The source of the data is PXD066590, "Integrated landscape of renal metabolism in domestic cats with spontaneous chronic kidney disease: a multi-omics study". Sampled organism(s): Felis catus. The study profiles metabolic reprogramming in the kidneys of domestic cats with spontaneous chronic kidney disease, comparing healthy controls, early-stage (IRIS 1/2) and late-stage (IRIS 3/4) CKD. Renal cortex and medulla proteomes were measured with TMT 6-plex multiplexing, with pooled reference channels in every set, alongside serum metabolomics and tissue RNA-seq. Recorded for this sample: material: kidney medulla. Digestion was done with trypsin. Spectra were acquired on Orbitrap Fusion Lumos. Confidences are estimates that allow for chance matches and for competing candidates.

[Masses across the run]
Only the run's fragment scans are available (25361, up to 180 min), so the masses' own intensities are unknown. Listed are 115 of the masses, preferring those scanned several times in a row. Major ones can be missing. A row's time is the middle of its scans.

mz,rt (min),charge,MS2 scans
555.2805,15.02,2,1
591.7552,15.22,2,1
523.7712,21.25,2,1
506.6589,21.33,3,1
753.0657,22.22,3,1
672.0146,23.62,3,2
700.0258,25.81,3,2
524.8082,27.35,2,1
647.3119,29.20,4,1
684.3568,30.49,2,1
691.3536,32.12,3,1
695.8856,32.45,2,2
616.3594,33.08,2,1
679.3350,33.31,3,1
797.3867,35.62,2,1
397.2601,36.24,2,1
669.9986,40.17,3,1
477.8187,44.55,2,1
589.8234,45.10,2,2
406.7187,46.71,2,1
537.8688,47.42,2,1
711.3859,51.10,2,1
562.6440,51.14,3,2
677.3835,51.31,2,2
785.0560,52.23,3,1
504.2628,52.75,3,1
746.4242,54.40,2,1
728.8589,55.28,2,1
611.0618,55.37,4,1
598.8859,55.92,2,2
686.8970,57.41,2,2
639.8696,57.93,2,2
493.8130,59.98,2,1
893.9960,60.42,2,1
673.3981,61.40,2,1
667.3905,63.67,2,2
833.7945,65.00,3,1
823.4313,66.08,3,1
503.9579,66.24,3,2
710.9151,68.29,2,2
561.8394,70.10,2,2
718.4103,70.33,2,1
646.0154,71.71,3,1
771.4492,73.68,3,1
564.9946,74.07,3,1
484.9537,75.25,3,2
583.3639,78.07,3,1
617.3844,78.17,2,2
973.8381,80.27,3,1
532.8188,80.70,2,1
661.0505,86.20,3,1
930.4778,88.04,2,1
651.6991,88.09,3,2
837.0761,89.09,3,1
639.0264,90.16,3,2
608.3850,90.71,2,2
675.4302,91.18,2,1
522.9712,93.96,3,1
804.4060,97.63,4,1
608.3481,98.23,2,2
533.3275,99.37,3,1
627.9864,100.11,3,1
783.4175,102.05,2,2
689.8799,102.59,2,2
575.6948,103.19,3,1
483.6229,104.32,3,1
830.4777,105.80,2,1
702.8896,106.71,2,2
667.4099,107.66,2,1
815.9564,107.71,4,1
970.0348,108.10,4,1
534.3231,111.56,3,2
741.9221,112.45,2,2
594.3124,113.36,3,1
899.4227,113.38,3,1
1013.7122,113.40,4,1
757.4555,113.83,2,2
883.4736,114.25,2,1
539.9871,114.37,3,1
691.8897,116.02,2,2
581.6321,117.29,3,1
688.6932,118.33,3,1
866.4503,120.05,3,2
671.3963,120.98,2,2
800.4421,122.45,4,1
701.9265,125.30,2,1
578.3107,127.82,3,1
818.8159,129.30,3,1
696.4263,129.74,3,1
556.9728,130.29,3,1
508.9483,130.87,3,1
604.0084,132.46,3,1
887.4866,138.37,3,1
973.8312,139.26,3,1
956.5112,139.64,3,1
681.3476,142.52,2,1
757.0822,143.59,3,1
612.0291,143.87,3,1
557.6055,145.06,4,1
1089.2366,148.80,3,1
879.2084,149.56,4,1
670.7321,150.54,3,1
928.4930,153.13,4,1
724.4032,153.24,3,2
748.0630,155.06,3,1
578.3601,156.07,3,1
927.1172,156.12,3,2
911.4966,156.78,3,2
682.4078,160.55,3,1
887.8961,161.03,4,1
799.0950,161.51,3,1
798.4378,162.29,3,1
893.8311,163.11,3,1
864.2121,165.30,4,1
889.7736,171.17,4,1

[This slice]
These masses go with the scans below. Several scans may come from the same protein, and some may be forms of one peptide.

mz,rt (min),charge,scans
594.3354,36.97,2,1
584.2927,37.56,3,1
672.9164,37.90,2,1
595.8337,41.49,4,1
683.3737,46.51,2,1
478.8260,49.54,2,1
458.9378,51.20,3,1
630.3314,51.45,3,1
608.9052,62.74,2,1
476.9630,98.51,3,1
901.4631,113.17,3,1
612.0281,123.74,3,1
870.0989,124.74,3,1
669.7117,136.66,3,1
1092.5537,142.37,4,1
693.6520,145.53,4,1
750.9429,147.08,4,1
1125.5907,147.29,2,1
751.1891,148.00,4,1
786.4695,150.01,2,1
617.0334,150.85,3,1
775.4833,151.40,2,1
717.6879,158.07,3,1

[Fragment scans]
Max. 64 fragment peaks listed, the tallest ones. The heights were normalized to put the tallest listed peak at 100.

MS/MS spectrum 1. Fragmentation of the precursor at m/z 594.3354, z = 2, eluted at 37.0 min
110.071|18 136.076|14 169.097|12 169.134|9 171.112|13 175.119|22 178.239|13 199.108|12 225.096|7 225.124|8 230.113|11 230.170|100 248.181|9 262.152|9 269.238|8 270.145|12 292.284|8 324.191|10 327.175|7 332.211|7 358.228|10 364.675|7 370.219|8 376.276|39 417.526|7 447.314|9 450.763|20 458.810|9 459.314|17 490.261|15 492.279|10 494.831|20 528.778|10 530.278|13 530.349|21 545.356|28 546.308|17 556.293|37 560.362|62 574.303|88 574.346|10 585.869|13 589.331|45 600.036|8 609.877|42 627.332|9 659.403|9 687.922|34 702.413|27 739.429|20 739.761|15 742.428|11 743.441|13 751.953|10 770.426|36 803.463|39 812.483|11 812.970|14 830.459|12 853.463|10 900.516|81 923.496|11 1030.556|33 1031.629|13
Rank 1: none found

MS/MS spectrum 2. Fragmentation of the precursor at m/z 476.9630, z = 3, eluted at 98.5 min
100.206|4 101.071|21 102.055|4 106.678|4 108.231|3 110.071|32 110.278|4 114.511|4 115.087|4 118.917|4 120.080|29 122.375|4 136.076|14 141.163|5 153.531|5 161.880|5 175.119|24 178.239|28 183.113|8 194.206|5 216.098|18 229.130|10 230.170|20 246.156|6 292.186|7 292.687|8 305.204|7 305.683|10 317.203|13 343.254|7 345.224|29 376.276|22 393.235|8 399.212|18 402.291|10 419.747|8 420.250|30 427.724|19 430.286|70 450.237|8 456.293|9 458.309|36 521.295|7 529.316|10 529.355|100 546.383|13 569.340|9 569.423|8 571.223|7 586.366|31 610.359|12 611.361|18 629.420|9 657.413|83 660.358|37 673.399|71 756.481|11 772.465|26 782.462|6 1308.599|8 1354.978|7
Rank 1: [+229.1629]-SLVQVSQIVAR
Posterior probability: 99%
Matched peaks:
100.206|4 [?] 101.071|21 [imm. Q] 102.055|4 [?] 106.678|4 [?] 108.231|3 [?] 110.071|32 [?] 110.278|4 [?] 114.511|4 [?] 115.087|4 [?] 118.917|4 [?] 120.080|29 [?] 122.375|4 [?] 136.076|14 [?] 141.163|5 [?] 153.531|5 [?] 161.880|5 [?] 175.119|24 [y1] 178.239|28 [?] 183.113|8 [?] 194.206|5 [?] 216.098|18 [int(SQ)] 229.130|10 [y2-NH3] 230.170|20 [cleaved tag] 246.156|6 [y2] 292.186|7 [?] 292.687|8 [?] 305.204|7 [?] 305.683|10 [?] 317.203|13 [b1] 343.254|7 [?] 345.224|29 [y3] 376.276|22 [?] 393.235|8 [?] 399.212|18 [?] 402.291|10 [a2] 419.747|8 [?] 420.250|30 [?] 427.724|19 [?] 430.286|70 [b2] 450.237|8 [?] 456.293|9 [?] 458.309|36 [y4] 521.295|7 [?] 529.316|10 [?] 529.355|100 [b3] 546.383|13 [?] 569.340|9 [y5-NH3] 569.423|8 [?] 571.223|7 [?] 586.366|31 [y5] 610.359|12 [?] 611.361|18 [?] 629.420|9 [a4] 657.413|83 [b4] 660.358|37 [?] 673.399|71 [y6] 756.481|11 [b5] 772.465|26 [y7] 782.462|6 [?] 1308.599|8 [?] 1354.978|7 [?]

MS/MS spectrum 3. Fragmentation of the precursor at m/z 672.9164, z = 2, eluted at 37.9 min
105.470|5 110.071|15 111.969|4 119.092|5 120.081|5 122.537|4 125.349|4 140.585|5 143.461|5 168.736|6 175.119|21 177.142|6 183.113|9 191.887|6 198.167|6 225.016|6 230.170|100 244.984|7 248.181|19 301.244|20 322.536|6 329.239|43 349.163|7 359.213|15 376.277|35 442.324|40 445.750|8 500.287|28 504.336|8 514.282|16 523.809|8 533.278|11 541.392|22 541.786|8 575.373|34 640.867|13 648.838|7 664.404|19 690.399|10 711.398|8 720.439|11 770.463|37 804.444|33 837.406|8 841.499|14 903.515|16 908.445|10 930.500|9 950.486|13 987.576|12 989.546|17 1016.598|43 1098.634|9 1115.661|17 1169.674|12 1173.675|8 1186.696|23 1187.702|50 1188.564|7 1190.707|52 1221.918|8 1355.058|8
Rank 1: [+229.1629]-VLVNDAQK[+229.1629]
Posterior probability: 99%
Matched peaks:
105.470|5 [?] 110.071|15 [?] 111.969|4 [?] 119.092|5 [?] 120.081|5 [?] 122.537|4 [?] 125.349|4 [?] 140.585|5 [?] 143.461|5 [?] 168.736|6 [?] 175.119|21 [?] 177.142|6 [?] 183.113|9 [?] 191.887|6 [?] 198.167|6 [?] 225.016|6 [?] 230.170|100 [cleaved tag] 244.984|7 [?] 248.181|19 [?] 301.244|20 [a1] 322.536|6 [?] 329.239|43 [b1] 349.163|7 [?] 359.213|15 [?] 376.277|35 [y1] 442.324|40 [b2] 445.750|8 [?] 500.287|28 [y7-NH3 2+] 504.336|8 [y2] 514.282|16 [?] 523.809|8 [?] 533.278|11 [?] 541.392|22 [b3] 541.786|8 [?] 575.373|34 [y3] 640.867|13 [?] 648.838|7 [?] 664.404|19 [parent-NH3 2+] 690.399|10 [y4] 711.398|8 [?] 720.439|11 [?] 770.463|37 [b5] 804.444|33 [y5] 837.406|8 [?] 841.499|14 [b6] 903.515|16 [y6] 908.445|10 [?] 930.500|9 [?] 950.486|13 [?] 987.576|12 [?] 989.546|17 [?] 1016.598|43 [y7] 1098.634|9 [?] 1115.661|17 [?] 1169.674|12 [?] 1173.675|8 [?] 1186.696|23 [?] 1187.702|50 [?] 1188.564|7 [?] 1190.707|52 [?] 1221.918|8 [?] 1355.058|8 [?]

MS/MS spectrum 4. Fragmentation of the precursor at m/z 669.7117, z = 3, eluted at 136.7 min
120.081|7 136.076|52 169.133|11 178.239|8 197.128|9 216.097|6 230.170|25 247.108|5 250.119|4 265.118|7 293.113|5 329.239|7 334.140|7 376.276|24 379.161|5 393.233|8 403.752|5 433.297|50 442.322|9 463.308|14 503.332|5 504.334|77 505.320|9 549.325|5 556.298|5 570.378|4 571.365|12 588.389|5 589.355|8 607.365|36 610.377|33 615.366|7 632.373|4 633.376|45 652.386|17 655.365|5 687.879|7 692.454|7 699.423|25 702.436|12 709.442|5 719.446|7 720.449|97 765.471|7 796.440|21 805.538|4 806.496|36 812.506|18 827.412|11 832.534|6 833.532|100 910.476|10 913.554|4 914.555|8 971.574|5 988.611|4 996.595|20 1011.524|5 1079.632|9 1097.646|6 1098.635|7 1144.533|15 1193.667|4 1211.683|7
Rank 1: [+229.1629]-YITLIYTNYEAGK[+229.1629]
Posterior probability: 99%
Matched peaks:
120.081|7 [?] 136.076|52 [imm. Y] 169.133|11 [?] 178.239|8 [?] 197.128|9 [?] 216.097|6 [int(TN)] 230.170|25 [cleaved tag] 247.108|5 [int(YT-H2O)] 250.119|4 [?] 265.118|7 [int(YT)] 293.113|5 [int(YE)] 329.239|7 [?] 334.140|7 [?] 376.276|24 [y1] 379.161|5 [int(YTN)] 393.233|8 [b1] 403.752|5 [?] 433.297|50 [y2] 442.322|9 [?] 463.308|14 [?] 503.332|5 [?] 504.334|77 [y3] 505.320|9 [?] 549.325|5 [?] 556.298|5 [?] 570.378|4 [?] 571.365|12 [?] 588.389|5 [?] 589.355|8 [b3-H2O] 607.365|36 [b3] 610.377|33 [?] 615.366|7 [y4-H2O] 632.373|4 [?] 633.376|45 [y4] 652.386|17 [?] 655.365|5 [?] 687.879|7 [?] 692.454|7 [a4] 699.423|25 [?] 702.436|12 [b4-H2O] 709.442|5 [?] 719.446|7 [?] 720.449|97 [b4] 765.471|7 [?] 796.440|21 [y5] 805.538|4 [a5] 806.496|36 [?] 812.506|18 [?] 827.412|11 [?] 832.534|6 [?] 833.532|100 [b5] 910.476|10 [y6] 913.554|4 [?] 914.555|8 [?] 971.574|5 [?] 988.611|4 [?] 996.595|20 [b6] 1011.524|5 [y7] 1079.632|9 [b7-H2O] 1097.646|6 [b7] 1098.635|7 [?] 1144.533|15 [?] 1193.667|4 [b8-H2O] 1211.683|7 [b8]
Likely co-fragmented peptide: [+229.1629]-VLEQLTGQTPVFSK[+229.1629] [z=3] - b2 442.322, y2 463.308, b3 571.365, y3 610.377, b4 699.423, y4 709.442, y5 806.496, b5 812.506, b6 913.554, b8 1098.635

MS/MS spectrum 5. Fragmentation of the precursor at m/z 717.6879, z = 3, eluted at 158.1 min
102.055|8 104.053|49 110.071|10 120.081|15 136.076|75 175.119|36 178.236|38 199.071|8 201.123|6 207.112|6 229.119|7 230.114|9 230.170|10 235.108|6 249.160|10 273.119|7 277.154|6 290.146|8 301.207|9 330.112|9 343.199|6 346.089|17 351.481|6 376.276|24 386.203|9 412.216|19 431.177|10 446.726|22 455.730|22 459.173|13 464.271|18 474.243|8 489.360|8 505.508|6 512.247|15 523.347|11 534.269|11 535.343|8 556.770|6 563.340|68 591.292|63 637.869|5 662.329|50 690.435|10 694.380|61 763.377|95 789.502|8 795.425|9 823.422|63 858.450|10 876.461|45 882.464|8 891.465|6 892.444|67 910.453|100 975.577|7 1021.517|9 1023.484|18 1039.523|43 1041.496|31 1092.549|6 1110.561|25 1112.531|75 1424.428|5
Rank 1: [+229.1629]-AYVMESMAYLTAGMLDR
Posterior probability: 99%
Matched peaks:
102.055|8 [imm. E] 104.053|49 [imm. M] 110.071|10 [?] 120.081|15 [?] 136.076|75 [imm. Y] 175.119|36 [y1] 178.236|38 [?] 199.071|8 [?] 201.123|6 [int(LD-CO)] 207.112|6 [int(AY-CO)] 229.119|7 [int(LD)] 230.114|9 [int(TAG)] 230.170|10 [cleaved tag] 235.108|6 [int(AY)] 249.160|10 [int(YL-CO)] 273.119|7 [y2-NH3] 277.154|6 [int(YL)] 290.146|8 [y2] 301.207|9 [b1] 330.112|9 [?] 343.199|6 [int(LTAG)] 346.089|17 [?] 351.481|6 [?] 376.276|24 [?] 386.203|9 [y3-NH3] 412.216|19 [?] 431.177|10 [?] 446.726|22 [?] 455.730|22 [?] 459.173|13 [?] 464.271|18 [b2] 474.243|8 [?] 489.360|8 [?] 505.508|6 [?] 512.247|15 [?] 523.347|11 [?] 534.269|11 [y4] 535.343|8 [a3] 556.770|6 [?] 563.340|68 [b3] 591.292|63 [y5] 637.869|5 [?] 662.329|50 [y6] 690.435|10 [?] 694.380|61 [b4] 763.377|95 [y7] 789.502|8 [?] 795.425|9 [a5] 823.422|63 [b5] 858.450|10 [y8-H2O] 876.461|45 [y8] 882.464|8 [a6] 891.465|6 [?] 892.444|67 [b6-H2O] 910.453|100 [b6] 975.577|7 [?] 1021.517|9 [y9-H2O] 1023.484|18 [b7-H2O] 1039.523|43 [y9] 1041.496|31 [b7] 1092.549|6 [y10-H2O] 1110.561|25 [y10] 1112.531|75 [b8] 1424.428|5 [?]

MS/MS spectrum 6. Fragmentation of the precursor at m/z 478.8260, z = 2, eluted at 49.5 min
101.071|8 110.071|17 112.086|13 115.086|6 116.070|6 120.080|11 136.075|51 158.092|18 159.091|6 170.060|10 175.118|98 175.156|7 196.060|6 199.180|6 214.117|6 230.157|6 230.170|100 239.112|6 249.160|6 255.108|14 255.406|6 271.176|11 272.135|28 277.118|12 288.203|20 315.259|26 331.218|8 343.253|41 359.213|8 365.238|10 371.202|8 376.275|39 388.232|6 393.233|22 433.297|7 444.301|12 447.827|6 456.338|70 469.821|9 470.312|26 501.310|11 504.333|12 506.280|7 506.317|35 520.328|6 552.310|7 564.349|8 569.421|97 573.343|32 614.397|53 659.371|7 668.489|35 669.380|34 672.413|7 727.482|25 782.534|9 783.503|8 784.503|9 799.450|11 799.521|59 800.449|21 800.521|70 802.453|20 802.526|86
Rank 1: [+229.1629]-ILLVGGR
Posterior probability: 65%
Matched peaks:
101.071|8 [?] 110.071|17 [?] 112.086|13 [imm. R-NH3] 115.086|6 [?] 116.070|6 [?] 120.080|11 [?] 136.075|51 [?] 158.092|18 [y1-NH3] 159.091|6 [?] 170.060|10 [?] 175.118|98 [y1] 175.156|7 [?] 196.060|6 [?] 199.180|6 [?] 214.117|6 [int(VGG)] 230.157|6 [?] 230.170|100 [cleaved tag] 239.112|6 [?] 249.160|6 [?] 255.108|14 [?] 255.406|6 [?] 271.176|11 [?] 272.135|28 [y3-NH3] 277.118|12 [?] 288.203|20 [?] 315.259|26 [a1] 331.218|8 [?] 343.253|41 [b1] 359.213|8 [?] 365.238|10 [?] 371.202|8 [y4-NH3] 376.275|39 [?] 388.232|6 [y4] 393.233|22 [?] 433.297|7 [?] 444.301|12 [?] 447.827|6 [?] 456.338|70 [b2] 469.821|9 [parent-H2O 2+] 470.312|26 [parent-NH3 2+] 501.310|11 [y5] 504.333|12 [?] 506.280|7 [?] 506.317|35 [?] 520.328|6 [?] 552.310|7 [?] 564.349|8 [?] 569.421|97 [b3] 573.343|32 [?] 614.397|53 [y6] 659.371|7 [?] 668.489|35 [b4] 669.380|34 [?] 672.413|7 [?] 727.482|25 [?] 782.534|9 [b6] 783.503|8 [?] 784.503|9 [?] 799.450|11 [?] 799.521|59 [?] 800.449|21 [?] 800.521|70 [?] 802.453|20 [?] 802.526|86 [?]

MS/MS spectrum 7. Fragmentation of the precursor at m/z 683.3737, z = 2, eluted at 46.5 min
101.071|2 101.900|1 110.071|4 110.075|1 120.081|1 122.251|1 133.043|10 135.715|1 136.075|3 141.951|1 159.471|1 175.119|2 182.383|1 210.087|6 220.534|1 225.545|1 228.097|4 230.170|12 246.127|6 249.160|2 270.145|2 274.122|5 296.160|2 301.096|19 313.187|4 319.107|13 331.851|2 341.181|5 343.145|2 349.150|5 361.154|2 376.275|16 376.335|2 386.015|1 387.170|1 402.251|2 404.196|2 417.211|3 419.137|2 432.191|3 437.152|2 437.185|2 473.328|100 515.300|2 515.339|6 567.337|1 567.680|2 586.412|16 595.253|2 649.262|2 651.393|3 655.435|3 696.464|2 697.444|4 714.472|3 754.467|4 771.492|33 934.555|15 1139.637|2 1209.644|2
Rank 1: ASC[+57.0215]LYGQLPK[+229.1629]
Posterior probability: 99%
Matched peaks:
101.071|2 [imm. Q] 101.900|1 [?] 110.071|4 [?] 110.075|1 [?] 120.081|1 [?] 122.251|1 [?] 133.043|10 [imm. C(cam)] 135.715|1 [?] 136.075|3 [imm. Y] 141.951|1 [?] 159.471|1 [?] 175.119|2 [?] 182.383|1 [?] 210.087|6 [?] 220.534|1 [?] 225.545|1 [?] 228.097|4 [?] 230.170|12 [cleaved tag] 246.127|6 [int(C[+57.0215]L-CO)] 249.160|2 [?] 270.145|2 [?] 274.122|5 [int(C[+57.0215]L)] 296.160|2 [?] 301.096|19 [b3-H2O] 313.187|4 [?] 319.107|13 [b3] 331.851|2 [?] 341.181|5 [?] 343.145|2 [int(SC[+57.0215]L-H2O)] 349.150|5 [int(YGQ)] 361.154|2 [int(SC[+57.0215]L)] 376.275|16 [y1] 376.335|2 [?] 386.015|1 [?] 387.170|1 [?] 402.251|2 [?] 404.196|2 [a4] 417.211|3 [?] 419.137|2 [?] 432.191|3 [b4] 437.152|2 [?] 437.185|2 [int(C[+57.0215]LY)] 473.328|100 [y2] 515.300|2 [?] 515.339|6 [?] 567.337|1 [?] 567.680|2 [?] 586.412|16 [y3] 595.253|2 [b5] 649.262|2 [?] 651.393|3 [?] 655.435|3 [?] 696.464|2 [y4-H2O] 697.444|4 [y4-NH3] 714.472|3 [y4] 754.467|4 [y5-NH3] 771.492|33 [y5] 934.555|15 [y6] 1139.637|2 [?] 1209.644|2 [?]

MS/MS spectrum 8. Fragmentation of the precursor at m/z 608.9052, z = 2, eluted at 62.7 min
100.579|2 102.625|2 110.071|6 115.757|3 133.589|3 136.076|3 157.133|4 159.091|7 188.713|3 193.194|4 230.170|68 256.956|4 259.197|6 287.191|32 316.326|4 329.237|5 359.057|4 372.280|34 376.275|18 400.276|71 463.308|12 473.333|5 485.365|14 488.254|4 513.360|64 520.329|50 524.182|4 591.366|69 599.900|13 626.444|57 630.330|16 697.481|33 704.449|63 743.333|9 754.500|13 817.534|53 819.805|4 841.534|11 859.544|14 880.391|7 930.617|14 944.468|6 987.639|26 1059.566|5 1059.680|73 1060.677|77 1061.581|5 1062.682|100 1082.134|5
Rank 1: [+229.1629]-GIILAGSK[+229.1629]
Posterior probability: 99%
Matched peaks:
100.579|2 [?] 102.625|2 [?] 110.071|6 [?] 115.757|3 [?] 133.589|3 [?] 136.076|3 [?] 157.133|4 [?] 159.091|7 [?] 188.713|3 [?] 193.194|4 [?] 230.170|68 [cleaved tag] 256.956|4 [?] 259.197|6 [a1] 287.191|32 [b1] 316.326|4 [?] 329.237|5 [?] 359.057|4 [?] 372.280|34 [a2] 376.275|18 [y1] 400.276|71 [b2] 463.308|12 [y2] 473.333|5 [?] 485.365|14 [a3] 488.254|4 [?] 513.360|64 [b3] 520.329|50 [y3] 524.182|4 [?] 591.366|69 [y4] 599.900|13 [parent-H2O 2+] 626.444|57 [b4] 630.330|16 [?] 697.481|33 [b5] 704.449|63 [y5] 743.333|9 [?] 754.500|13 [b6] 817.534|53 [y6] 819.805|4 [?] 841.534|11 [b7] 859.544|14 [?] 880.391|7 [?] 930.617|14 [y7] 944.468|6 [?] 987.639|26 [?] 1059.566|5 [?] 1059.680|73 [?] 1060.677|77 [?] 1061.581|5 [?] 1062.682|100 [?] 1082.134|5 [?]

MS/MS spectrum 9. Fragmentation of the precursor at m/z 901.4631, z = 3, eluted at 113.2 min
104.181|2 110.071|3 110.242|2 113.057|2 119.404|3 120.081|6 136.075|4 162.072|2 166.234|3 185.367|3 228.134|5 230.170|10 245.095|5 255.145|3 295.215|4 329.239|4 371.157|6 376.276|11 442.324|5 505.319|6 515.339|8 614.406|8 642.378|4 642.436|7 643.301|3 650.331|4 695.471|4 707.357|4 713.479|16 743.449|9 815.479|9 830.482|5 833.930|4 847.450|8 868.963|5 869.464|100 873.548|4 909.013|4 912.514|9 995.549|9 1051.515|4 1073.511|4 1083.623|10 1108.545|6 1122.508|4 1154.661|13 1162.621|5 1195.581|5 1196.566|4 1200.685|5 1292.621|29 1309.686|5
Rank 1: [+229.1629]-ATLVESSTSGFTPSGGGTSVSMVASR
Posterior probability: 90%
Matched peaks:
104.181|2 [?] 110.071|3 [?] 110.242|2 [?] 113.057|2 [?] 119.404|3 [?] 120.081|6 [imm. F] 136.075|4 [?] 162.072|2 [?] 166.234|3 [?] 185.367|3 [?] 228.134|5 [?] 230.170|10 [cleaved tag] 245.095|5 [?] 255.145|3 [?] 295.215|4 [?] 329.239|4 [?] 371.157|6 [?] 376.276|11 [?] 442.324|5 [?] 505.319|6 [?] 515.339|8 [b3] 614.406|8 [b4] 642.378|4 [?] 642.436|7 [?] 643.301|3 [?] 650.331|4 [y6] 695.471|4 [?] 707.357|4 [?] 713.479|16 [?] 743.449|9 [b5] 815.479|9 [?] 830.482|5 [b6] 833.930|4 [?] 847.450|8 [?] 868.963|5 [?] 869.464|100 [?] 873.548|4 [?] 909.013|4 [?] 912.514|9 [?] 995.549|9 [?] 1051.515|4 [y11] 1073.511|4 [?] 1083.623|10 [?] 1108.545|6 [y12] 1122.508|4 [?] 1154.661|13 [?] 1162.621|5 [b10] 1195.581|5 [y13] 1196.566|4 [?] 1200.685|5 [?] 1292.621|29 [y14] 1309.686|5 [b11]

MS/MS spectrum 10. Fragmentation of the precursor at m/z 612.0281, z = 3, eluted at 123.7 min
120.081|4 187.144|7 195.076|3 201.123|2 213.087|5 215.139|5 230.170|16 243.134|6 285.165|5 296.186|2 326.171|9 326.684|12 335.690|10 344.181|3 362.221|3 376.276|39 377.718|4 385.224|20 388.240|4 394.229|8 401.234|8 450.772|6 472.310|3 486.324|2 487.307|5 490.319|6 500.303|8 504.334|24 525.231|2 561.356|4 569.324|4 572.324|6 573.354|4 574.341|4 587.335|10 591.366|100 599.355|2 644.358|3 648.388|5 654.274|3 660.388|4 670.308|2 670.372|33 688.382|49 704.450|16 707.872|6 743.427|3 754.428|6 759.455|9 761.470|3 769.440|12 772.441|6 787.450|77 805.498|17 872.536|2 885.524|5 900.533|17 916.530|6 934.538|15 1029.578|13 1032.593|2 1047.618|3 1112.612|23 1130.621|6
Rank 1: [+229.1629]-GNVSTVIETISQK[+229.1629]
Posterior probability: 99%
Matched peaks:
120.081|4 [?] 187.144|7 [int(TI-CO)] 195.076|3 [?] 201.123|2 [int(TV)] 213.087|5 [?] 215.139|5 [int(TI)] 230.170|16 [cleaved tag] 243.134|6 [int(IE)] 285.165|5 [?] 296.186|2 [y3 2+] 326.171|9 [int(IET-H2O)] 326.684|12 [?] 335.690|10 [?] 344.181|3 [int(IET)] 362.221|3 [?] 376.276|39 [y1] 377.718|4 [?] 385.224|20 [?] 388.240|4 [?] 394.229|8 [?] 401.234|8 [b2] 450.772|6 [?] 472.310|3 [a3] 486.324|2 [y2-H2O] 487.307|5 [y2-NH3] 490.319|6 [?] 500.303|8 [b3] 504.334|24 [y2] 525.231|2 [?] 561.356|4 [?] 569.324|4 [b4-H2O] 572.324|6 [?] 573.354|4 [y3-H2O] 574.341|4 [y3-NH3] 587.335|10 [b4] 591.366|100 [y3] 599.355|2 [?] 644.358|3 [?] 648.388|5 [?] 654.274|3 [?] 660.388|4 [a5] 670.308|2 [?] 670.372|33 [b5-H2O] 688.382|49 [b5] 704.450|16 [y4] 707.872|6 [?] 743.427|3 [?] 754.428|6 [?] 759.455|9 [a6] 761.470|3 [?] 769.440|12 [b6-H2O] 772.441|6 [?] 787.450|77 [b6] 805.498|17 [y5] 872.536|2 [a7] 885.524|5 [?] 900.533|17 [b7] 916.530|6 [y6-H2O] 934.538|15 [y6] 1029.578|13 [b8] 1032.593|2 [?] 1047.618|3 [y7] 1112.612|23 [b9-H2O] 1130.621|6 [b9]

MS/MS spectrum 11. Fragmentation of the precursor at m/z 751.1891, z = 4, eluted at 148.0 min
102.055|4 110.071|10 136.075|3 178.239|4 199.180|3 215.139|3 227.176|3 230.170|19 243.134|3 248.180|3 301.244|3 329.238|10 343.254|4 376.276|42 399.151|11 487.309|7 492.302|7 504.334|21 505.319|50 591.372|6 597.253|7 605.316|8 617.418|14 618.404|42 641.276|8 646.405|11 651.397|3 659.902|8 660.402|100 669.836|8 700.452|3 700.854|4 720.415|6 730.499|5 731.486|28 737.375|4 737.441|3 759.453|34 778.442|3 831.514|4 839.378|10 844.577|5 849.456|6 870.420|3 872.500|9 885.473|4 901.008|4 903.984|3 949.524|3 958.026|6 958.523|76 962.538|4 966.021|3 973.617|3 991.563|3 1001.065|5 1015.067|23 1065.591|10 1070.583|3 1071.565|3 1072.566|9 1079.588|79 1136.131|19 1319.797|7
Rank 1: [+229.1629]-VYVEELK[+229.1629]PTPEGDLEILLQ[+0.9840]K[+229.1629]
Posterior probability: 98%
Matched peaks:
102.055|4 [imm. E] 110.071|10 [?] 136.075|3 [imm. Y] 178.239|4 [?] 199.180|3 [int(IL-CO)] 215.139|3 [int(EL-CO)] 227.176|3 [int(IL)] 230.170|19 [cleaved tag] 243.134|3 [int(EL)] 248.180|3 [?] 301.244|3 [a1] 329.238|10 [b1] 343.254|4 [?] 376.276|42 [y1] 399.151|11 [int(PEGD)] 487.309|7 [y6 2+] 492.302|7 [b2] 504.334|21 [?] 505.319|50 [y2] 591.372|6 [b3] 597.253|7 [int(PTPEGD)] 605.316|8 [?] 617.418|14 [?] 618.404|42 [y3] 641.276|8 [int(PEGDLE)] 646.405|11 [?] 651.397|3 [b7-H2O 2+] 659.902|8 [?] 660.402|100 [b7 2+] 669.836|8 [?] 700.452|3 [?] 700.854|4 [?] 720.415|6 [b4] 730.499|5 [?] 731.486|28 [y4] 737.375|4 [?] 737.441|3 [?] 759.453|34 [b9 2+] 778.442|3 [?] 831.514|4 [?] 839.378|10 [?] 844.577|5 [y5] 849.456|6 [b5] 870.420|3 [?] 872.500|9 [b11 2+] 885.473|4 [?] 901.008|4 [b12 2+] 903.984|3 [?] 949.524|3 [b13-H2O 2+] 958.026|6 [?] 958.523|76 [b13 2+] 962.538|4 [b6] 966.021|3 [?] 973.617|3 [y6] 991.563|3 [?] 1001.065|5 [?] 1015.067|23 [b14 2+] 1065.591|10 [?] 1070.583|3 [b15-H2O 2+] 1071.565|3 [?] 1072.566|9 [?] 1079.588|79 [b15 2+] 1136.131|19 [b16 2+] 1319.797|7 [b7]

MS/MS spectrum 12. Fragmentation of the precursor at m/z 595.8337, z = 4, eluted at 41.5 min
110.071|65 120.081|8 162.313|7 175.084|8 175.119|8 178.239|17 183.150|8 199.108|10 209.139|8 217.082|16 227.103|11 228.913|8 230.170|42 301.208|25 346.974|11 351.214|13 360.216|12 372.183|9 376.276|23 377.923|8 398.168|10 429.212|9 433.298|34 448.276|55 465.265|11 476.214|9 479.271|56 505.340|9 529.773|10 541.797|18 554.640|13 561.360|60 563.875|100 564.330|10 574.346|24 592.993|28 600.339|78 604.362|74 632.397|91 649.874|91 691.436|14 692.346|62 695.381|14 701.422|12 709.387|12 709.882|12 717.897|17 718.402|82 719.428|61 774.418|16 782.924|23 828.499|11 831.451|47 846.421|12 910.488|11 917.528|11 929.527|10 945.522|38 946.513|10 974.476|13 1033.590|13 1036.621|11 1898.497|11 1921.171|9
Rank 1: [+229.1629]-AFLASPEHVNRPIN[+0.9840]GNGK[+229.1629]
Posterior probability: 80%
Matched peaks:
110.071|65 [imm. H] 120.081|8 [imm. F] 162.313|7 [?] 175.084|8 [?] 175.119|8 [?] 178.239|17 [?] 183.150|8 [?] 199.108|10 [int(PE-CO)] 209.139|8 [?] 217.082|16 [?] 227.103|11 [int(PE)] 228.913|8 [?] 230.170|42 [cleaved tag] 301.208|25 [b1] 346.974|11 [?] 351.214|13 [?] 360.216|12 [?] 372.183|9 [?] 376.276|23 [y1] 377.923|8 [?] 398.168|10 [?] 429.212|9 [?] 433.298|34 [y2] 448.276|55 [b2] 465.265|11 [y7 2+] 476.214|9 [?] 479.271|56 [y11 3+] 505.340|9 [?] 529.773|10 [?] 541.797|18 [b8 2+] 554.640|13 [?] 561.360|60 [b3] 563.875|100 [?] 564.330|10 [?] 574.346|24 [?] 592.993|28 [b14 3+] 600.339|78 [y9 2+] 604.362|74 [y4] 632.397|91 [b4] 649.874|91 [y10 2+] 691.436|14 [a5] 692.346|62 [?] 695.381|14 [?] 701.422|12 [b5-H2O] 709.387|12 [?] 709.882|12 [?] 717.897|17 [?] 718.402|82 [y11 2+] 719.428|61 [b5] 774.418|16 [y12-NH3 2+] 782.924|23 [y12 2+] 828.499|11 [?] 831.451|47 [y13 2+] 846.421|12 [?] 910.488|11 [y15 2+] 917.528|11 [a7] 929.527|10 [y7] 945.522|38 [b7] 946.513|10 [?] 974.476|13 [?] 1033.590|13 [?] 1036.621|11 [?] 1898.497|11 [?] 1921.171|9 [?]

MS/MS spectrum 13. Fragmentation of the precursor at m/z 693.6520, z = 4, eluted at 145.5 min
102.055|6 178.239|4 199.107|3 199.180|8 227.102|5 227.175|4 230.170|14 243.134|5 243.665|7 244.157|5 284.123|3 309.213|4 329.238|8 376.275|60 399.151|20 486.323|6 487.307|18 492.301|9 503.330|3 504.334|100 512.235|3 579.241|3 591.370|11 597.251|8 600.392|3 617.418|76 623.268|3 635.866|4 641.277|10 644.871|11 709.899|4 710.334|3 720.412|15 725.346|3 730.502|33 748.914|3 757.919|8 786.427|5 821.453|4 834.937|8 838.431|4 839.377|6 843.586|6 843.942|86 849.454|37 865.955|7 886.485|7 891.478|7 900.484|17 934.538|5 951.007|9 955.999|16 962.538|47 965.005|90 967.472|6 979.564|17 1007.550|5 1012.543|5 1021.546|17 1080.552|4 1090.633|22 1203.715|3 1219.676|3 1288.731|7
Rank 1: VYVEELK[+229.1629]PTPEGDLEILLQK[+229.1629]
Posterior probability: 99%
Matched peaks:
102.055|6 [imm. E] 178.239|4 [?] 199.107|3 [int(PT)] 199.180|8 [int(IL-CO)] 227.102|5 [int(PE)] 227.175|4 [int(IL)] 230.170|14 [cleaved tag] 243.134|5 [int(EL)] 243.665|7 [?] 244.157|5 [y2-NH3 2+] 284.123|3 [int(PEG)] 309.213|4 [y3 2+] 329.238|8 [?] 376.275|60 [y1] 399.151|20 [int(PEGD)] 486.323|6 [y2-H2O] 487.307|18 [y2-NH3] 492.301|9 [?] 503.330|3 [?] 504.334|100 [y2] 512.235|3 [int(PEGDL)] 579.241|3 [?] 591.370|11 [?] 597.251|8 [int(PTPEGD)] 600.392|3 [y3-NH3] 617.418|76 [y3] 623.268|3 [?] 635.866|4 [b9-H2O 2+] 641.277|10 [int(PEGDLE)] 644.871|11 [b9 2+] 709.899|4 [?] 710.334|3 [?] 720.412|15 [?] 725.346|3 [?] 730.502|33 [y4] 748.914|3 [b11-H2O 2+] 757.919|8 [b11 2+] 786.427|5 [b12 2+] 821.453|4 [?] 834.937|8 [b13-H2O 2+] 838.431|4 [?] 839.377|6 [?] 843.586|6 [y5] 843.942|86 [b13 2+] 849.454|37 [?] 865.955|7 [?] 886.485|7 [?] 891.478|7 [b14-H2O 2+] 900.484|17 [b14 2+] 934.538|5 [?] 951.007|9 [?] 955.999|16 [b15-H2O 2+] 962.538|47 [?] 965.005|90 [b15 2+] 967.472|6 [?] 979.564|17 [?] 1007.550|5 [?] 1012.543|5 [b16-H2O 2+] 1021.546|17 [b16 2+] 1080.552|4 [?] 1090.633|22 [b7] 1203.715|3 [?] 1219.676|3 [?] 1288.731|7 [b9]

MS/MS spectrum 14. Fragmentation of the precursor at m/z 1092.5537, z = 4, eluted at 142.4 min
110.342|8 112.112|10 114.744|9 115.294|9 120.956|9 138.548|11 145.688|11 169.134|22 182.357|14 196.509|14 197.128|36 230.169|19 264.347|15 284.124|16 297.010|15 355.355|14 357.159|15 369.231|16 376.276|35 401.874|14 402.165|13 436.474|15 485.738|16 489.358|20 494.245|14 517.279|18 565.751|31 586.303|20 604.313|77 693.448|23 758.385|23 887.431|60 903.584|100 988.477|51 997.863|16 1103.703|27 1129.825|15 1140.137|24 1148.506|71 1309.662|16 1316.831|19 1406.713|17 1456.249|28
Rank 1: [+229.1629]-EASSPGETC[+57.0215]PVLVEC[+57.0215]EDGGC[+57.0215]FPAHHVIVTVPLGFLK[+229.1629]
Posterior probability: 90%
Matched peaks:
110.342|8 [?] 112.112|10 [?] 114.744|9 [?] 115.294|9 [?] 120.956|9 [?] 138.548|11 [?] 145.688|11 [?] 169.134|22 [int(PV-CO)] 182.357|14 [?] 196.509|14 [?] 197.128|36 [int(PV)] 230.169|19 [cleaved tag] 264.347|15 [?] 284.124|16 [int(PGE)] 297.010|15 [?] 355.355|14 [?] 357.159|15 [int(C[+57.0215]PV)] 369.231|16 [?] 376.276|35 [y1] 401.874|14 [?] 402.165|13 [?] 436.474|15 [?] 485.738|16 [?] 489.358|20 [y2] 494.245|14 [?] 517.279|18 [b3] 565.751|31 [?] 586.303|20 [b4-H2O] 604.313|77 [b4] 693.448|23 [y4] 758.385|23 [b6] 887.431|60 [b7] 903.584|100 [y6] 988.477|51 [b8] 997.863|16 [?] 1103.703|27 [y8] 1129.825|15 [?] 1140.137|24 [?] 1148.506|71 [b9] 1309.662|16 [?] 1316.831|19 [?] 1406.713|17 [?] 1456.249|28 [?]

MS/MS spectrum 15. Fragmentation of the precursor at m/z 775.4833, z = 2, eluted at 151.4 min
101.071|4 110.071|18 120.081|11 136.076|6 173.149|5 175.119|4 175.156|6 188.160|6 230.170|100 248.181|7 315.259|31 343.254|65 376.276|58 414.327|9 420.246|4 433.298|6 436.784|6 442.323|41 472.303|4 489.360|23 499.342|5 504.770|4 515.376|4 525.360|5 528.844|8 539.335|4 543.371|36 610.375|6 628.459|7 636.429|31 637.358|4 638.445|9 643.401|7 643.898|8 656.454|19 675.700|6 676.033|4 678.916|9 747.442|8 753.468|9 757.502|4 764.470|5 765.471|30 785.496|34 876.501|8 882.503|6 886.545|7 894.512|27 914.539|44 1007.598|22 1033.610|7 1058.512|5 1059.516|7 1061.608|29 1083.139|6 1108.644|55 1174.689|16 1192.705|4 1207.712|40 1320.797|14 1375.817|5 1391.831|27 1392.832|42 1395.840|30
Rank 1: [+229.1629]-LVTLEEFLK[+229.1629]
Posterior probability: 99%
Matched peaks:
101.071|4 [?] 110.071|18 [?] 120.081|11 [imm. F] 136.076|6 [?] 173.149|5 [?] 175.119|4 [?] 175.156|6 [?] 188.160|6 [?] 230.170|100 [cleaved tag] 248.181|7 [?] 315.259|31 [a1] 343.254|65 [b1] 376.276|58 [y1] 414.327|9 [a2] 420.246|4 [?] 433.298|6 [?] 436.784|6 [?] 442.323|41 [b2] 472.303|4 [?] 489.360|23 [y2] 499.342|5 [?] 504.770|4 [?] 515.376|4 [a3] 525.360|5 [b3-H2O] 528.844|8 [?] 539.335|4 [?] 543.371|36 [b3] 610.375|6 [?] 628.459|7 [a4] 636.429|31 [y3] 637.358|4 [?] 638.445|9 [b4-H2O] 643.401|7 [?] 643.898|8 [?] 656.454|19 [b4] 675.700|6 [?] 676.033|4 [?] 678.916|9 [?] 747.442|8 [?] 753.468|9 [?] 757.502|4 [a5] 764.470|5 [?] 765.471|30 [y4] 785.496|34 [b5] 876.501|8 [y5-H2O] 882.503|6 [?] 886.545|7 [a6] 894.512|27 [y5] 914.539|44 [b6] 1007.598|22 [y6] 1033.610|7 [a7] 1058.512|5 [?] 1059.516|7 [?] 1061.608|29 [b7] 1083.139|6 [?] 1108.644|55 [y7] 1174.689|16 [b8] 1192.705|4 [?] 1207.712|40 [y8] 1320.797|14 [?] 1375.817|5 [?] 1391.831|27 [?] 1392.832|42 [?] 1395.840|30 [?]

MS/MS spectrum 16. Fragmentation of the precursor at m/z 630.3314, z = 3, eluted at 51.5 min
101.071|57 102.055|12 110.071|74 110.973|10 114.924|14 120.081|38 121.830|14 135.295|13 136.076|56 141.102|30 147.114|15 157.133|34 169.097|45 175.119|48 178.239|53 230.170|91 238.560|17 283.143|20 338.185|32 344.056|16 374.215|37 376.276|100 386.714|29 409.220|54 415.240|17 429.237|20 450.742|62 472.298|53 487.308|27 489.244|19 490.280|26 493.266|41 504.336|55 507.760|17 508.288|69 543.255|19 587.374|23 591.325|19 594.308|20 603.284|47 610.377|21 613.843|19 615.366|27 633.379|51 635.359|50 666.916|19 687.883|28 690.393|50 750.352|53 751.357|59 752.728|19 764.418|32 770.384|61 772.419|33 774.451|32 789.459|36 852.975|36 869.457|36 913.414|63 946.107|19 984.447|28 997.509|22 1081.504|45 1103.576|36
Rank 1: LEYHQVVQQMEQK[+229.1629]
Posterior probability: 99%
Matched peaks:
101.071|57 [imm. Q] 102.055|12 [imm. E] 110.071|74 [imm. H] 110.973|10 [?] 114.924|14 [?] 120.081|38 [?] 121.830|14 [?] 135.295|13 [?] 136.076|56 [imm. Y] 141.102|30 [?] 147.114|15 [?] 157.133|34 [?] 169.097|45 [?] 175.119|48 [?] 178.239|53 [?] 230.170|91 [cleaved tag] 238.560|17 [?] 283.143|20 [?] 338.185|32 [?] 344.056|16 [?] 374.215|37 [?] 376.276|100 [y1] 386.714|29 [?] 409.220|54 [?] 415.240|17 [?] 429.237|20 [?] 450.742|62 [?] 472.298|53 [?] 487.308|27 [y2-NH3] 489.244|19 [?] 490.280|26 [?] 493.266|41 [?] 504.336|55 [y2] 507.760|17 [?] 508.288|69 [?] 543.255|19 [b4] 587.374|23 [?] 591.325|19 [?] 594.308|20 [?] 603.284|47 [?] 610.377|21 [?] 613.843|19 [?] 615.366|27 [y3-H2O] 633.379|51 [y3] 635.359|50 [?] 666.916|19 [?] 687.883|28 [?] 690.393|50 [?] 750.352|53 [?] 751.357|59 [?] 752.728|19 [?] 764.418|32 [y4] 770.384|61 [b6] 772.419|33 [?] 774.451|32 [?] 789.459|36 [?] 852.975|36 [?] 869.457|36 [b7] 913.414|63 [?] 946.107|19 [?] 984.447|28 [?] 997.509|22 [b8] 1081.504|45 [?] 1103.576|36 [?]

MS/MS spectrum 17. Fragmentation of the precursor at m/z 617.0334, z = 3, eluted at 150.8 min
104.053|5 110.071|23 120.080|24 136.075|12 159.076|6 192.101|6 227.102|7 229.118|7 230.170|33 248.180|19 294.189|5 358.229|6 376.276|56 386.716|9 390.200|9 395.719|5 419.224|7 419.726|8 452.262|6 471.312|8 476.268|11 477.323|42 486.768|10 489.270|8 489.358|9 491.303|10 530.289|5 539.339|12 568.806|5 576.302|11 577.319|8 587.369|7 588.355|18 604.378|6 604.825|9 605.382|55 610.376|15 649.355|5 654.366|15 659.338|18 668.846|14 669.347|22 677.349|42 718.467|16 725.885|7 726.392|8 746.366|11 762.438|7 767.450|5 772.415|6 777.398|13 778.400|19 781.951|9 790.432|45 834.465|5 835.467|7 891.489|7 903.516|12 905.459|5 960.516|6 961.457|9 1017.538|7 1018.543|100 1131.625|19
Rank 1: [+229.1629]-C[+57.0215]VSTLLDLIQTK[+229.1629]
Posterior probability: 99%
Matched peaks:
104.053|5 [?] 110.071|23 [?] 120.080|24 [?] 136.075|12 [?] 159.076|6 [?] 192.101|6 [?] 227.102|7 [?] 229.118|7 [int(LD)] 230.170|33 [cleaved tag] 248.180|19 [?] 294.189|5 [y3-H2O 2+] 358.229|6 [?] 376.276|56 [y1] 386.716|9 [?] 390.200|9 [b1] 395.719|5 [?] 419.224|7 [?] 419.726|8 [?] 452.262|6 [?] 471.312|8 [?] 476.268|11 [?] 477.323|42 [y2] 486.768|10 [?] 489.270|8 [b2] 489.358|9 [?] 491.303|10 [?] 530.289|5 [?] 539.339|12 [?] 568.806|5 [?] 576.302|11 [b3] 577.319|8 [?] 587.369|7 [y3-H2O] 588.355|18 [y3-NH3] 604.378|6 [?] 604.825|9 [?] 605.382|55 [y3] 610.376|15 [?] 649.355|5 [a4] 654.366|15 [?] 659.338|18 [b4-H2O] 668.846|14 [?] 669.347|22 [?] 677.349|42 [b4] 718.467|16 [y4] 725.885|7 [?] 726.392|8 [?] 746.366|11 [?] 762.438|7 [a5] 767.450|5 [?] 772.415|6 [b5-H2O] 777.398|13 [?] 778.400|19 [?] 781.951|9 [?] 790.432|45 [b5] 834.465|5 [?] 835.467|7 [?] 891.489|7 [?] 903.516|12 [b6] 905.459|5 [?] 960.516|6 [?] 961.457|9 [?] 1017.538|7 [?] 1018.543|100 [b7] 1131.625|19 [b8]

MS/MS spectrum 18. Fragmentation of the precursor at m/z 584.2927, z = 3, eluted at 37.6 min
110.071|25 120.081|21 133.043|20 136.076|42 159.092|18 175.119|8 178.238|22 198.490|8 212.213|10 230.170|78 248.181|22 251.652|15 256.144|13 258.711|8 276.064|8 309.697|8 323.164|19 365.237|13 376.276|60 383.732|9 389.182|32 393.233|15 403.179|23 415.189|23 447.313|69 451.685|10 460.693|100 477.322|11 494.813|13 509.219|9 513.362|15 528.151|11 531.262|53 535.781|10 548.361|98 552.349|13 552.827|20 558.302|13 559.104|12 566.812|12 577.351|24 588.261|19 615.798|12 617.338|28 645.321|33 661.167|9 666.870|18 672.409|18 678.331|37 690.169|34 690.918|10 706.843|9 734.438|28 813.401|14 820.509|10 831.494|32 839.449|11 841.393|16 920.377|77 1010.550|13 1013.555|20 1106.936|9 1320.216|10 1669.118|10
Rank 1: [+229.1629]-YHDC[+57.0215]DPWTAK[+229.1629]
Posterior probability: 99%
Matched peaks:
110.071|25 [imm. H] 120.081|21 [?] 133.043|20 [imm. C(cam)] 136.076|42 [imm. Y] 159.092|18 [imm. W] 175.119|8 [?] 178.238|22 [?] 198.490|8 [?] 212.213|10 [?] 230.170|78 [cleaved tag] 248.181|22 [?] 251.652|15 [?] 256.144|13 [?] 258.711|8 [?] 276.064|8 [int(DC[+57.0215])] 309.697|8 [?] 323.164|19 [b3 2+] 365.237|13 [a1] 376.276|60 [y1] 383.732|9 [?] 389.182|32 [?] 393.233|15 [b1] 403.179|23 [b4 2+] 415.189|23 [?] 447.313|69 [y2] 451.685|10 [b5-H2O 2+] 460.693|100 [b5 2+] 477.322|11 [?] 494.813|13 [?] 509.219|9 [b6 2+] 513.362|15 [?] 528.151|11 [int(HDC[+57.0215]D)] 531.262|53 [?] 535.781|10 [?] 548.361|98 [y3] 552.349|13 [?] 552.827|20 [?] 558.302|13 [?] 559.104|12 [?] 566.812|12 [?] 577.351|24 [?] 588.261|19 [?] 615.798|12 [?] 617.338|28 [?] 645.321|33 [b3] 661.167|9 [?] 666.870|18 [?] 672.409|18 [?] 678.331|37 [?] 690.169|34 [?] 690.918|10 [?] 706.843|9 [?] 734.438|28 [y4] 813.401|14 [?] 820.509|10 [?] 831.494|32 [y5] 839.449|11 [?] 841.393|16 [?] 920.377|77 [b5] 1010.550|13 [?] 1013.555|20 [?] 1106.936|9 [?] 1320.216|10 [?] 1669.118|10 [?]

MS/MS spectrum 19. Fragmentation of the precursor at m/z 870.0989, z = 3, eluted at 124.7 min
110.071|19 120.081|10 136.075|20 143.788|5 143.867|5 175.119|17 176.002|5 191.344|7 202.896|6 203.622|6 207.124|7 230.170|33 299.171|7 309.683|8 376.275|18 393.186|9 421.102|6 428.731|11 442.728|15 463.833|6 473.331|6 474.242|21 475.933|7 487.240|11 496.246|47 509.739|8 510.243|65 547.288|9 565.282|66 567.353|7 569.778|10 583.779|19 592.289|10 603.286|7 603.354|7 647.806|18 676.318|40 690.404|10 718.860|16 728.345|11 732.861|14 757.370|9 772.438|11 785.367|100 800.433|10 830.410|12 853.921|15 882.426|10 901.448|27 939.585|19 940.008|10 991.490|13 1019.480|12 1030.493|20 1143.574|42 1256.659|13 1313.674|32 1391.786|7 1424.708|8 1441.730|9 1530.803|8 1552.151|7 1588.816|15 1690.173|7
Rank 1: no reliable match

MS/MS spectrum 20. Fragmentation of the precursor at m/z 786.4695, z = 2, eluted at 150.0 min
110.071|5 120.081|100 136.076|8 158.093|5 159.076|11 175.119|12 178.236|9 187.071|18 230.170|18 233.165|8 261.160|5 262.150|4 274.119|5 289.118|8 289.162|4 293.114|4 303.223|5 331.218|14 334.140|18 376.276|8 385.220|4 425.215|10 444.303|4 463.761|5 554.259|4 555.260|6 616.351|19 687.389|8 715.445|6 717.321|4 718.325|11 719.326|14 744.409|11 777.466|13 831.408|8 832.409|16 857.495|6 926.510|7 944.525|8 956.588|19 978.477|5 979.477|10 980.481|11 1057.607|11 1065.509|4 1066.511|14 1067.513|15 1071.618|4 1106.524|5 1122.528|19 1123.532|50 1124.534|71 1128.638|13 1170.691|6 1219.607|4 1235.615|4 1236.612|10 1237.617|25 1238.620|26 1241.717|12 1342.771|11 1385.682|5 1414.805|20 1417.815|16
Rank 1: [+229.1629]-TLGDQLSLLLGGR
Posterior probability: 99%
Matched peaks:
110.071|5 [?] 120.081|100 [?] 136.076|8 [?] 158.093|5 [y1-NH3] 159.076|11 [?] 175.119|12 [y1] 178.236|9 [?] 187.071|18 [?] 230.170|18 [cleaved tag] 233.165|8 [?] 261.160|5 [?] 262.150|4 [?] 274.119|5 [?] 289.118|8 [?] 289.162|4 [y3] 293.114|4 [?] 303.223|5 [a1] 331.218|14 [b1] 334.140|18 [?] 376.276|8 [?] 385.220|4 [y4-NH3] 425.215|10 [?] 444.303|4 [b2] 463.761|5 [?] 554.259|4 [?] 555.260|6 [?] 616.351|19 [b4] 687.389|8 [?] 715.445|6 [y7] 717.321|4 [?] 718.325|11 [?] 719.326|14 [?] 744.409|11 [b5] 777.466|13 [parent-H2O 2+] 831.408|8 [?] 832.409|16 [?] 857.495|6 [b6] 926.510|7 [b7-H2O] 944.525|8 [b7] 956.588|19 [y9] 978.477|5 [?] 979.477|10 [?] 980.481|11 [?] 1057.607|11 [b8] 1065.509|4 [?] 1066.511|14 [?] 1067.513|15 [?] 1071.618|4 [y10] 1106.524|5 [?] 1122.528|19 [?] 1123.532|50 [?] 1124.534|71 [?] 1128.638|13 [y11] 1170.691|6 [b9] 1219.607|4 [?] 1235.615|4 [?] 1236.612|10 [?] 1237.617|25 [?] 1238.620|26 [?] 1241.717|12 [y12] 1342.771|11 [?] 1385.682|5 [?] 1414.805|20 [?] 1417.815|16 [?]

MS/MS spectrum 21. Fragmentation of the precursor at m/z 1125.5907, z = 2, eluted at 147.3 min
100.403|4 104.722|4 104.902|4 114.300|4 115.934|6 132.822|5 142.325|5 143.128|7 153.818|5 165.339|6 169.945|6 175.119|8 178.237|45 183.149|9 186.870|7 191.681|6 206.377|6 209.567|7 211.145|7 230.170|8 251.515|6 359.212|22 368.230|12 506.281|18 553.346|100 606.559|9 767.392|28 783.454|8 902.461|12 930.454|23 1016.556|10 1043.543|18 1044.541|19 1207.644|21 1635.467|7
Rank 1: [+229.1629]-EFFNYLPLSNQDPAPIR
Posterior probability: 90%
Matched peaks:
100.403|4 [?] 104.722|4 [?] 104.902|4 [?] 114.300|4 [?] 115.934|6 [?] 132.822|5 [?] 142.325|5 [?] 143.128|7 [?] 153.818|5 [?] 165.339|6 [?] 169.945|6 [?] 175.119|8 [y1] 178.237|45 [?] 183.149|9 [int(LP-CO)] 186.870|7 [?] 191.681|6 [?] 206.377|6 [?] 209.567|7 [?] 211.145|7 [int(LP)] 230.170|8 [cleaved tag] 251.515|6 [?] 359.212|22 [b1] 368.230|12 [y3-NH3] 506.281|18 [b2] 553.346|100 [y5] 606.559|9 [?] 767.392|28 [b4] 783.454|8 [?] 902.461|12 [a5] 930.454|23 [b5] 1016.556|10 [?] 1043.543|18 [b6] 1044.541|19 [b6 M+1] 1207.644|21 [y11] 1635.467|7 [?]

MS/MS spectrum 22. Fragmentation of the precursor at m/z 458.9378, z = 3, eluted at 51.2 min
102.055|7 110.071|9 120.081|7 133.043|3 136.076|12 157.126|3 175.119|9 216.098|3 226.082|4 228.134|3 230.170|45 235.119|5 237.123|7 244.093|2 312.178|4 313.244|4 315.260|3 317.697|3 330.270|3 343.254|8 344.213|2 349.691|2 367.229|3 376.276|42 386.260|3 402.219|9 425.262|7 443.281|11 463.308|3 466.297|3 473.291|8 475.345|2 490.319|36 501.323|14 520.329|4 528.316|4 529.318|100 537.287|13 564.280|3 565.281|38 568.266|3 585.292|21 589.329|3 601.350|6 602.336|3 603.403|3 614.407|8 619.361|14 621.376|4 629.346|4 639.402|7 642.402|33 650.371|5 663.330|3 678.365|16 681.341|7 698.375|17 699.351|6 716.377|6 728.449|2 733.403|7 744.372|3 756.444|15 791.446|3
Rank 1: [+229.1629]-IDALNENK[+229.1629]
Posterior probability: 99%
Matched peaks:
102.055|7 [imm. E] 110.071|9 [?] 120.081|7 [?] 133.043|3 [?] 136.076|12 [?] 157.126|3 [?] 175.119|9 [?] 216.098|3 [int(NE-CO)] 226.082|4 [int(NE-H2O)] 228.134|3 [int(LN)] 230.170|45 [cleaved tag] 235.119|5 [?] 237.123|7 [?] 244.093|2 [int(NE)] 312.178|4 [?] 313.244|4 [?] 315.260|3 [a1] 317.697|3 [?] 330.270|3 [?] 343.254|8 [b1] 344.213|2 [?] 349.691|2 [?] 367.229|3 [?] 376.276|42 [y1] 386.260|3 [?] 402.219|9 [?] 425.262|7 [?] 443.281|11 [?] 463.308|3 [?] 466.297|3 [?] 473.291|8 [y2-NH3] 475.345|2 [?] 490.319|36 [y2] 501.323|14 [a3] 520.329|4 [?] 528.316|4 [?] 529.318|100 [b3] 537.287|13 [?] 564.280|3 [?] 565.281|38 [?] 568.266|3 [?] 585.292|21 [?] 589.329|3 [?] 601.350|6 [y3-H2O] 602.336|3 [y3-NH3] 603.403|3 [?] 614.407|8 [a4] 619.361|14 [y3] 621.376|4 [?] 629.346|4 [?] 639.402|7 [?] 642.402|33 [b4] 650.371|5 [?] 663.330|3 [?] 678.365|16 [?] 681.341|7 [?] 698.375|17 [?] 699.351|6 [?] 716.377|6 [y4-NH3] 728.449|2 [a5] 733.403|7 [y4] 744.372|3 [?] 756.444|15 [b5] 791.446|3 [?]
Likely co-fragmented peptide: [+229.1629]-DGYILC[+57.0215]LHR [z=3] - y1 175.119, y2 312.178, b2 402.219, y3 425.262, b3 565.281, y4 585.292, b4 678.365, y5 698.375, b5 791.446

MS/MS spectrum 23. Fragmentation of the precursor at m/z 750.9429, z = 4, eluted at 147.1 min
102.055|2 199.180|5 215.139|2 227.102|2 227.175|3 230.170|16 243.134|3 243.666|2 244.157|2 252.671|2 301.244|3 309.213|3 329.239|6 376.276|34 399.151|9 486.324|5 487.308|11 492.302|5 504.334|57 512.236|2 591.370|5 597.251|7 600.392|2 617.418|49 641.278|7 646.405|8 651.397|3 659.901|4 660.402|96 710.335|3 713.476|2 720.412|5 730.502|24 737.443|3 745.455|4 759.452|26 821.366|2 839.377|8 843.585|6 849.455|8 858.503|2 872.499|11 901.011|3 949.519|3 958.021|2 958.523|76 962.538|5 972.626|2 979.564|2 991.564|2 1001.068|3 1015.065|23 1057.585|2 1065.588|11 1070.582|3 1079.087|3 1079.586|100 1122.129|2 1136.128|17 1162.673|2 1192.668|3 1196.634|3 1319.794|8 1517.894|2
Relative to scan 13, the neutral mass is about 229.16 Da heavier. Recurring here: that scan's y1, y2, y3, y3 2+, y4 and y5. Shifted by that mass, divided by the ion's charge: scan 13's b7 to 1319.794, b9 to 1517.894, b9 2+ to 759.452, b11 2+ to 872.499, b12 2+ to 901.011.
Rank 1: [+229.1629]-VYVEELK[+229.1629]PTPEGDLEILLQK[+229.1629]
Posterior probability: 99%
Matched peaks:
102.055|2 [imm. E] 199.180|5 [int(IL-CO)] 215.139|2 [int(EL-CO)] 227.102|2 [int(PE)] 227.175|3 [int(IL)] 230.170|16 [cleaved tag] 243.134|3 [int(EL)] 243.666|2 [?] 244.157|2 [y2-NH3 2+] 252.671|2 [y2 2+] 301.244|3 [a1] 309.213|3 [y3 2+] 329.239|6 [b1] 376.276|34 [y1] 399.151|9 [int(PEGD)] 486.324|5 [y2-H2O] 487.308|11 [y2-NH3] 492.302|5 [b2] 504.334|57 [y2] 512.236|2 [int(PEGDL)] 591.370|5 [b3] 597.251|7 [int(PTPEGD)] 600.392|2 [y3-NH3] 617.418|49 [y3] 641.278|7 [int(PEGDLE)] 646.405|8 [?] 651.397|3 [b7-H2O 2+] 659.901|4 [?] 660.402|96 [b7 2+] 710.335|3 [?] 713.476|2 [y4-NH3] 720.412|5 [b4] 730.502|24 [y4] 737.443|3 [?] 745.455|4 [?] 759.452|26 [b9 2+] 821.366|2 [?] 839.377|8 [?] 843.585|6 [y5] 849.455|8 [b5] 858.503|2 [?] 872.499|11 [b11 2+] 901.011|3 [b12 2+] 949.519|3 [b13-H2O 2+] 958.021|2 [?] 958.523|76 [b13 2+] 962.538|5 [b6] 972.626|2 [y6] 979.564|2 [?] 991.564|2 [?] 1001.068|3 [?] 1015.065|23 [b14 2+] 1057.585|2 [?] 1065.588|11 [?] 1070.582|3 [b15-H2O 2+] 1079.087|3 [?] 1079.586|100 [b15 2+] 1122.129|2 [?] 1136.128|17 [b16 2+] 1162.673|2 [?] 1192.668|3 [b17 2+] 1196.634|3 [?] 1319.794|8 [b7] 1517.894|2 [b9]

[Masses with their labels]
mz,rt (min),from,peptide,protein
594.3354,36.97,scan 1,not assigned,-
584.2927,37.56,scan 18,[+229.1629]-YHDC[+57.0215]DPWTAK[+229.1629],SLC5A8
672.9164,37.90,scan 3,[+229.1629]-VLVNDAQK[+229.1629],TRIM28
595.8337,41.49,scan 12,[+229.1629]-AFLASPEHVNRPIN[+0.9840]GNGK[+229.1629] (uncertain),"GSTP1, if the peptide is right"
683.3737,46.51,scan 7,ASC[+57.0215]LYGQLPK[+229.1629],GSTP1
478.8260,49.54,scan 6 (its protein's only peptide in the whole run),[+229.1629]-ILLVGGR (uncertain),"KLHL34, if the peptide is right (rests on one peptide)"
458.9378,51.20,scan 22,[+229.1629]-IDALNENK[+229.1629],"LGB of Bos taurus, a contaminant"
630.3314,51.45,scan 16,LEYHQVVQQMEQK[+229.1629],NUCB2
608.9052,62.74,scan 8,[+229.1629]-GIILAGSK[+229.1629],ACAD9
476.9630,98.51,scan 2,[+229.1629]-SLVQVSQIVAR,Carbonyl reductase [NADPH] 2-like (A0ABI7Y459)
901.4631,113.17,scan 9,[+229.1629]-ATLVESSTSGFTPSGGGTSVSMVASR,NASP
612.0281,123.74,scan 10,[+229.1629]-GNVSTVIETISQK[+229.1629],ACAD9
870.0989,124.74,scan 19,not assigned,-
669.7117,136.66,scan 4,[+229.1629]-YITLIYTNYEAGK[+229.1629],GSTP1
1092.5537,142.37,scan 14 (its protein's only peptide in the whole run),[+229.1629]-EASSPGETC[+57.0215]PVLVEC[+57.0215]EDGGC[+57.0215]FPAHHVIVTVPLGFLK[+229.1629],PAOX (rests on one peptide)
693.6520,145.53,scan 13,VYVEELK[+229.1629]PTPEGDLEILLQK[+229.1629],"LGB of Bos taurus, a contaminant"
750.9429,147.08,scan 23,[+229.1629]-VYVEELK[+229.1629]PTPEGDLEILLQK[+229.1629],"LGB of Bos taurus, a contaminant"
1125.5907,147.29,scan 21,[+229.1629]-EFFNYLPLSNQDPAPIR,PCCB
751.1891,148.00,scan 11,[+229.1629]-VYVEELK[+229.1629]PTPEGDLEILLQ[+0.9840]K[+229.1629],"LGB of Bos taurus, a contaminant"
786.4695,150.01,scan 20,[+229.1629]-TLGDQLSLLLGGR,MRC2
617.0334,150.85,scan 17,[+229.1629]-C[+57.0215]VSTLLDLIQTK[+229.1629],AP2B1
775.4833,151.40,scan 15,[+229.1629]-LVTLEEFLK[+229.1629],NUCB2
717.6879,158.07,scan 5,[+229.1629]-AYVMESMAYLTAGMLDR,ACAD9

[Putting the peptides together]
- Scans 4 and 7: 2 peptides of glutathione transferase (GSTP1, A0ABI7Z468). These scans cover residues 274-283 and 332-344 of its 438 residues. Scan 12 may belong here too.
- Scans 5, 8 and 10: 3 peptides of Acyl-CoA dehydrogenase family member 9 (ACAD9, A0ABI7WV79). These scans cover residues 152-159, 353-369 and 458-470 of its 621 residues.
- Scans 11, 13, 22 and 23: 2 peptides of Beta-lactoglobulin (LGB, P02754, Bos taurus), a common contaminant. These scans cover residues 57-76 and 100-107 of its 178 residues.
- Scans 15 and 16: 2 peptides of EF-hand domain-containing protein (NUCB2, A0ABI7XS89). These scans cover residues 312-320 and 387-399 of its 418 residues.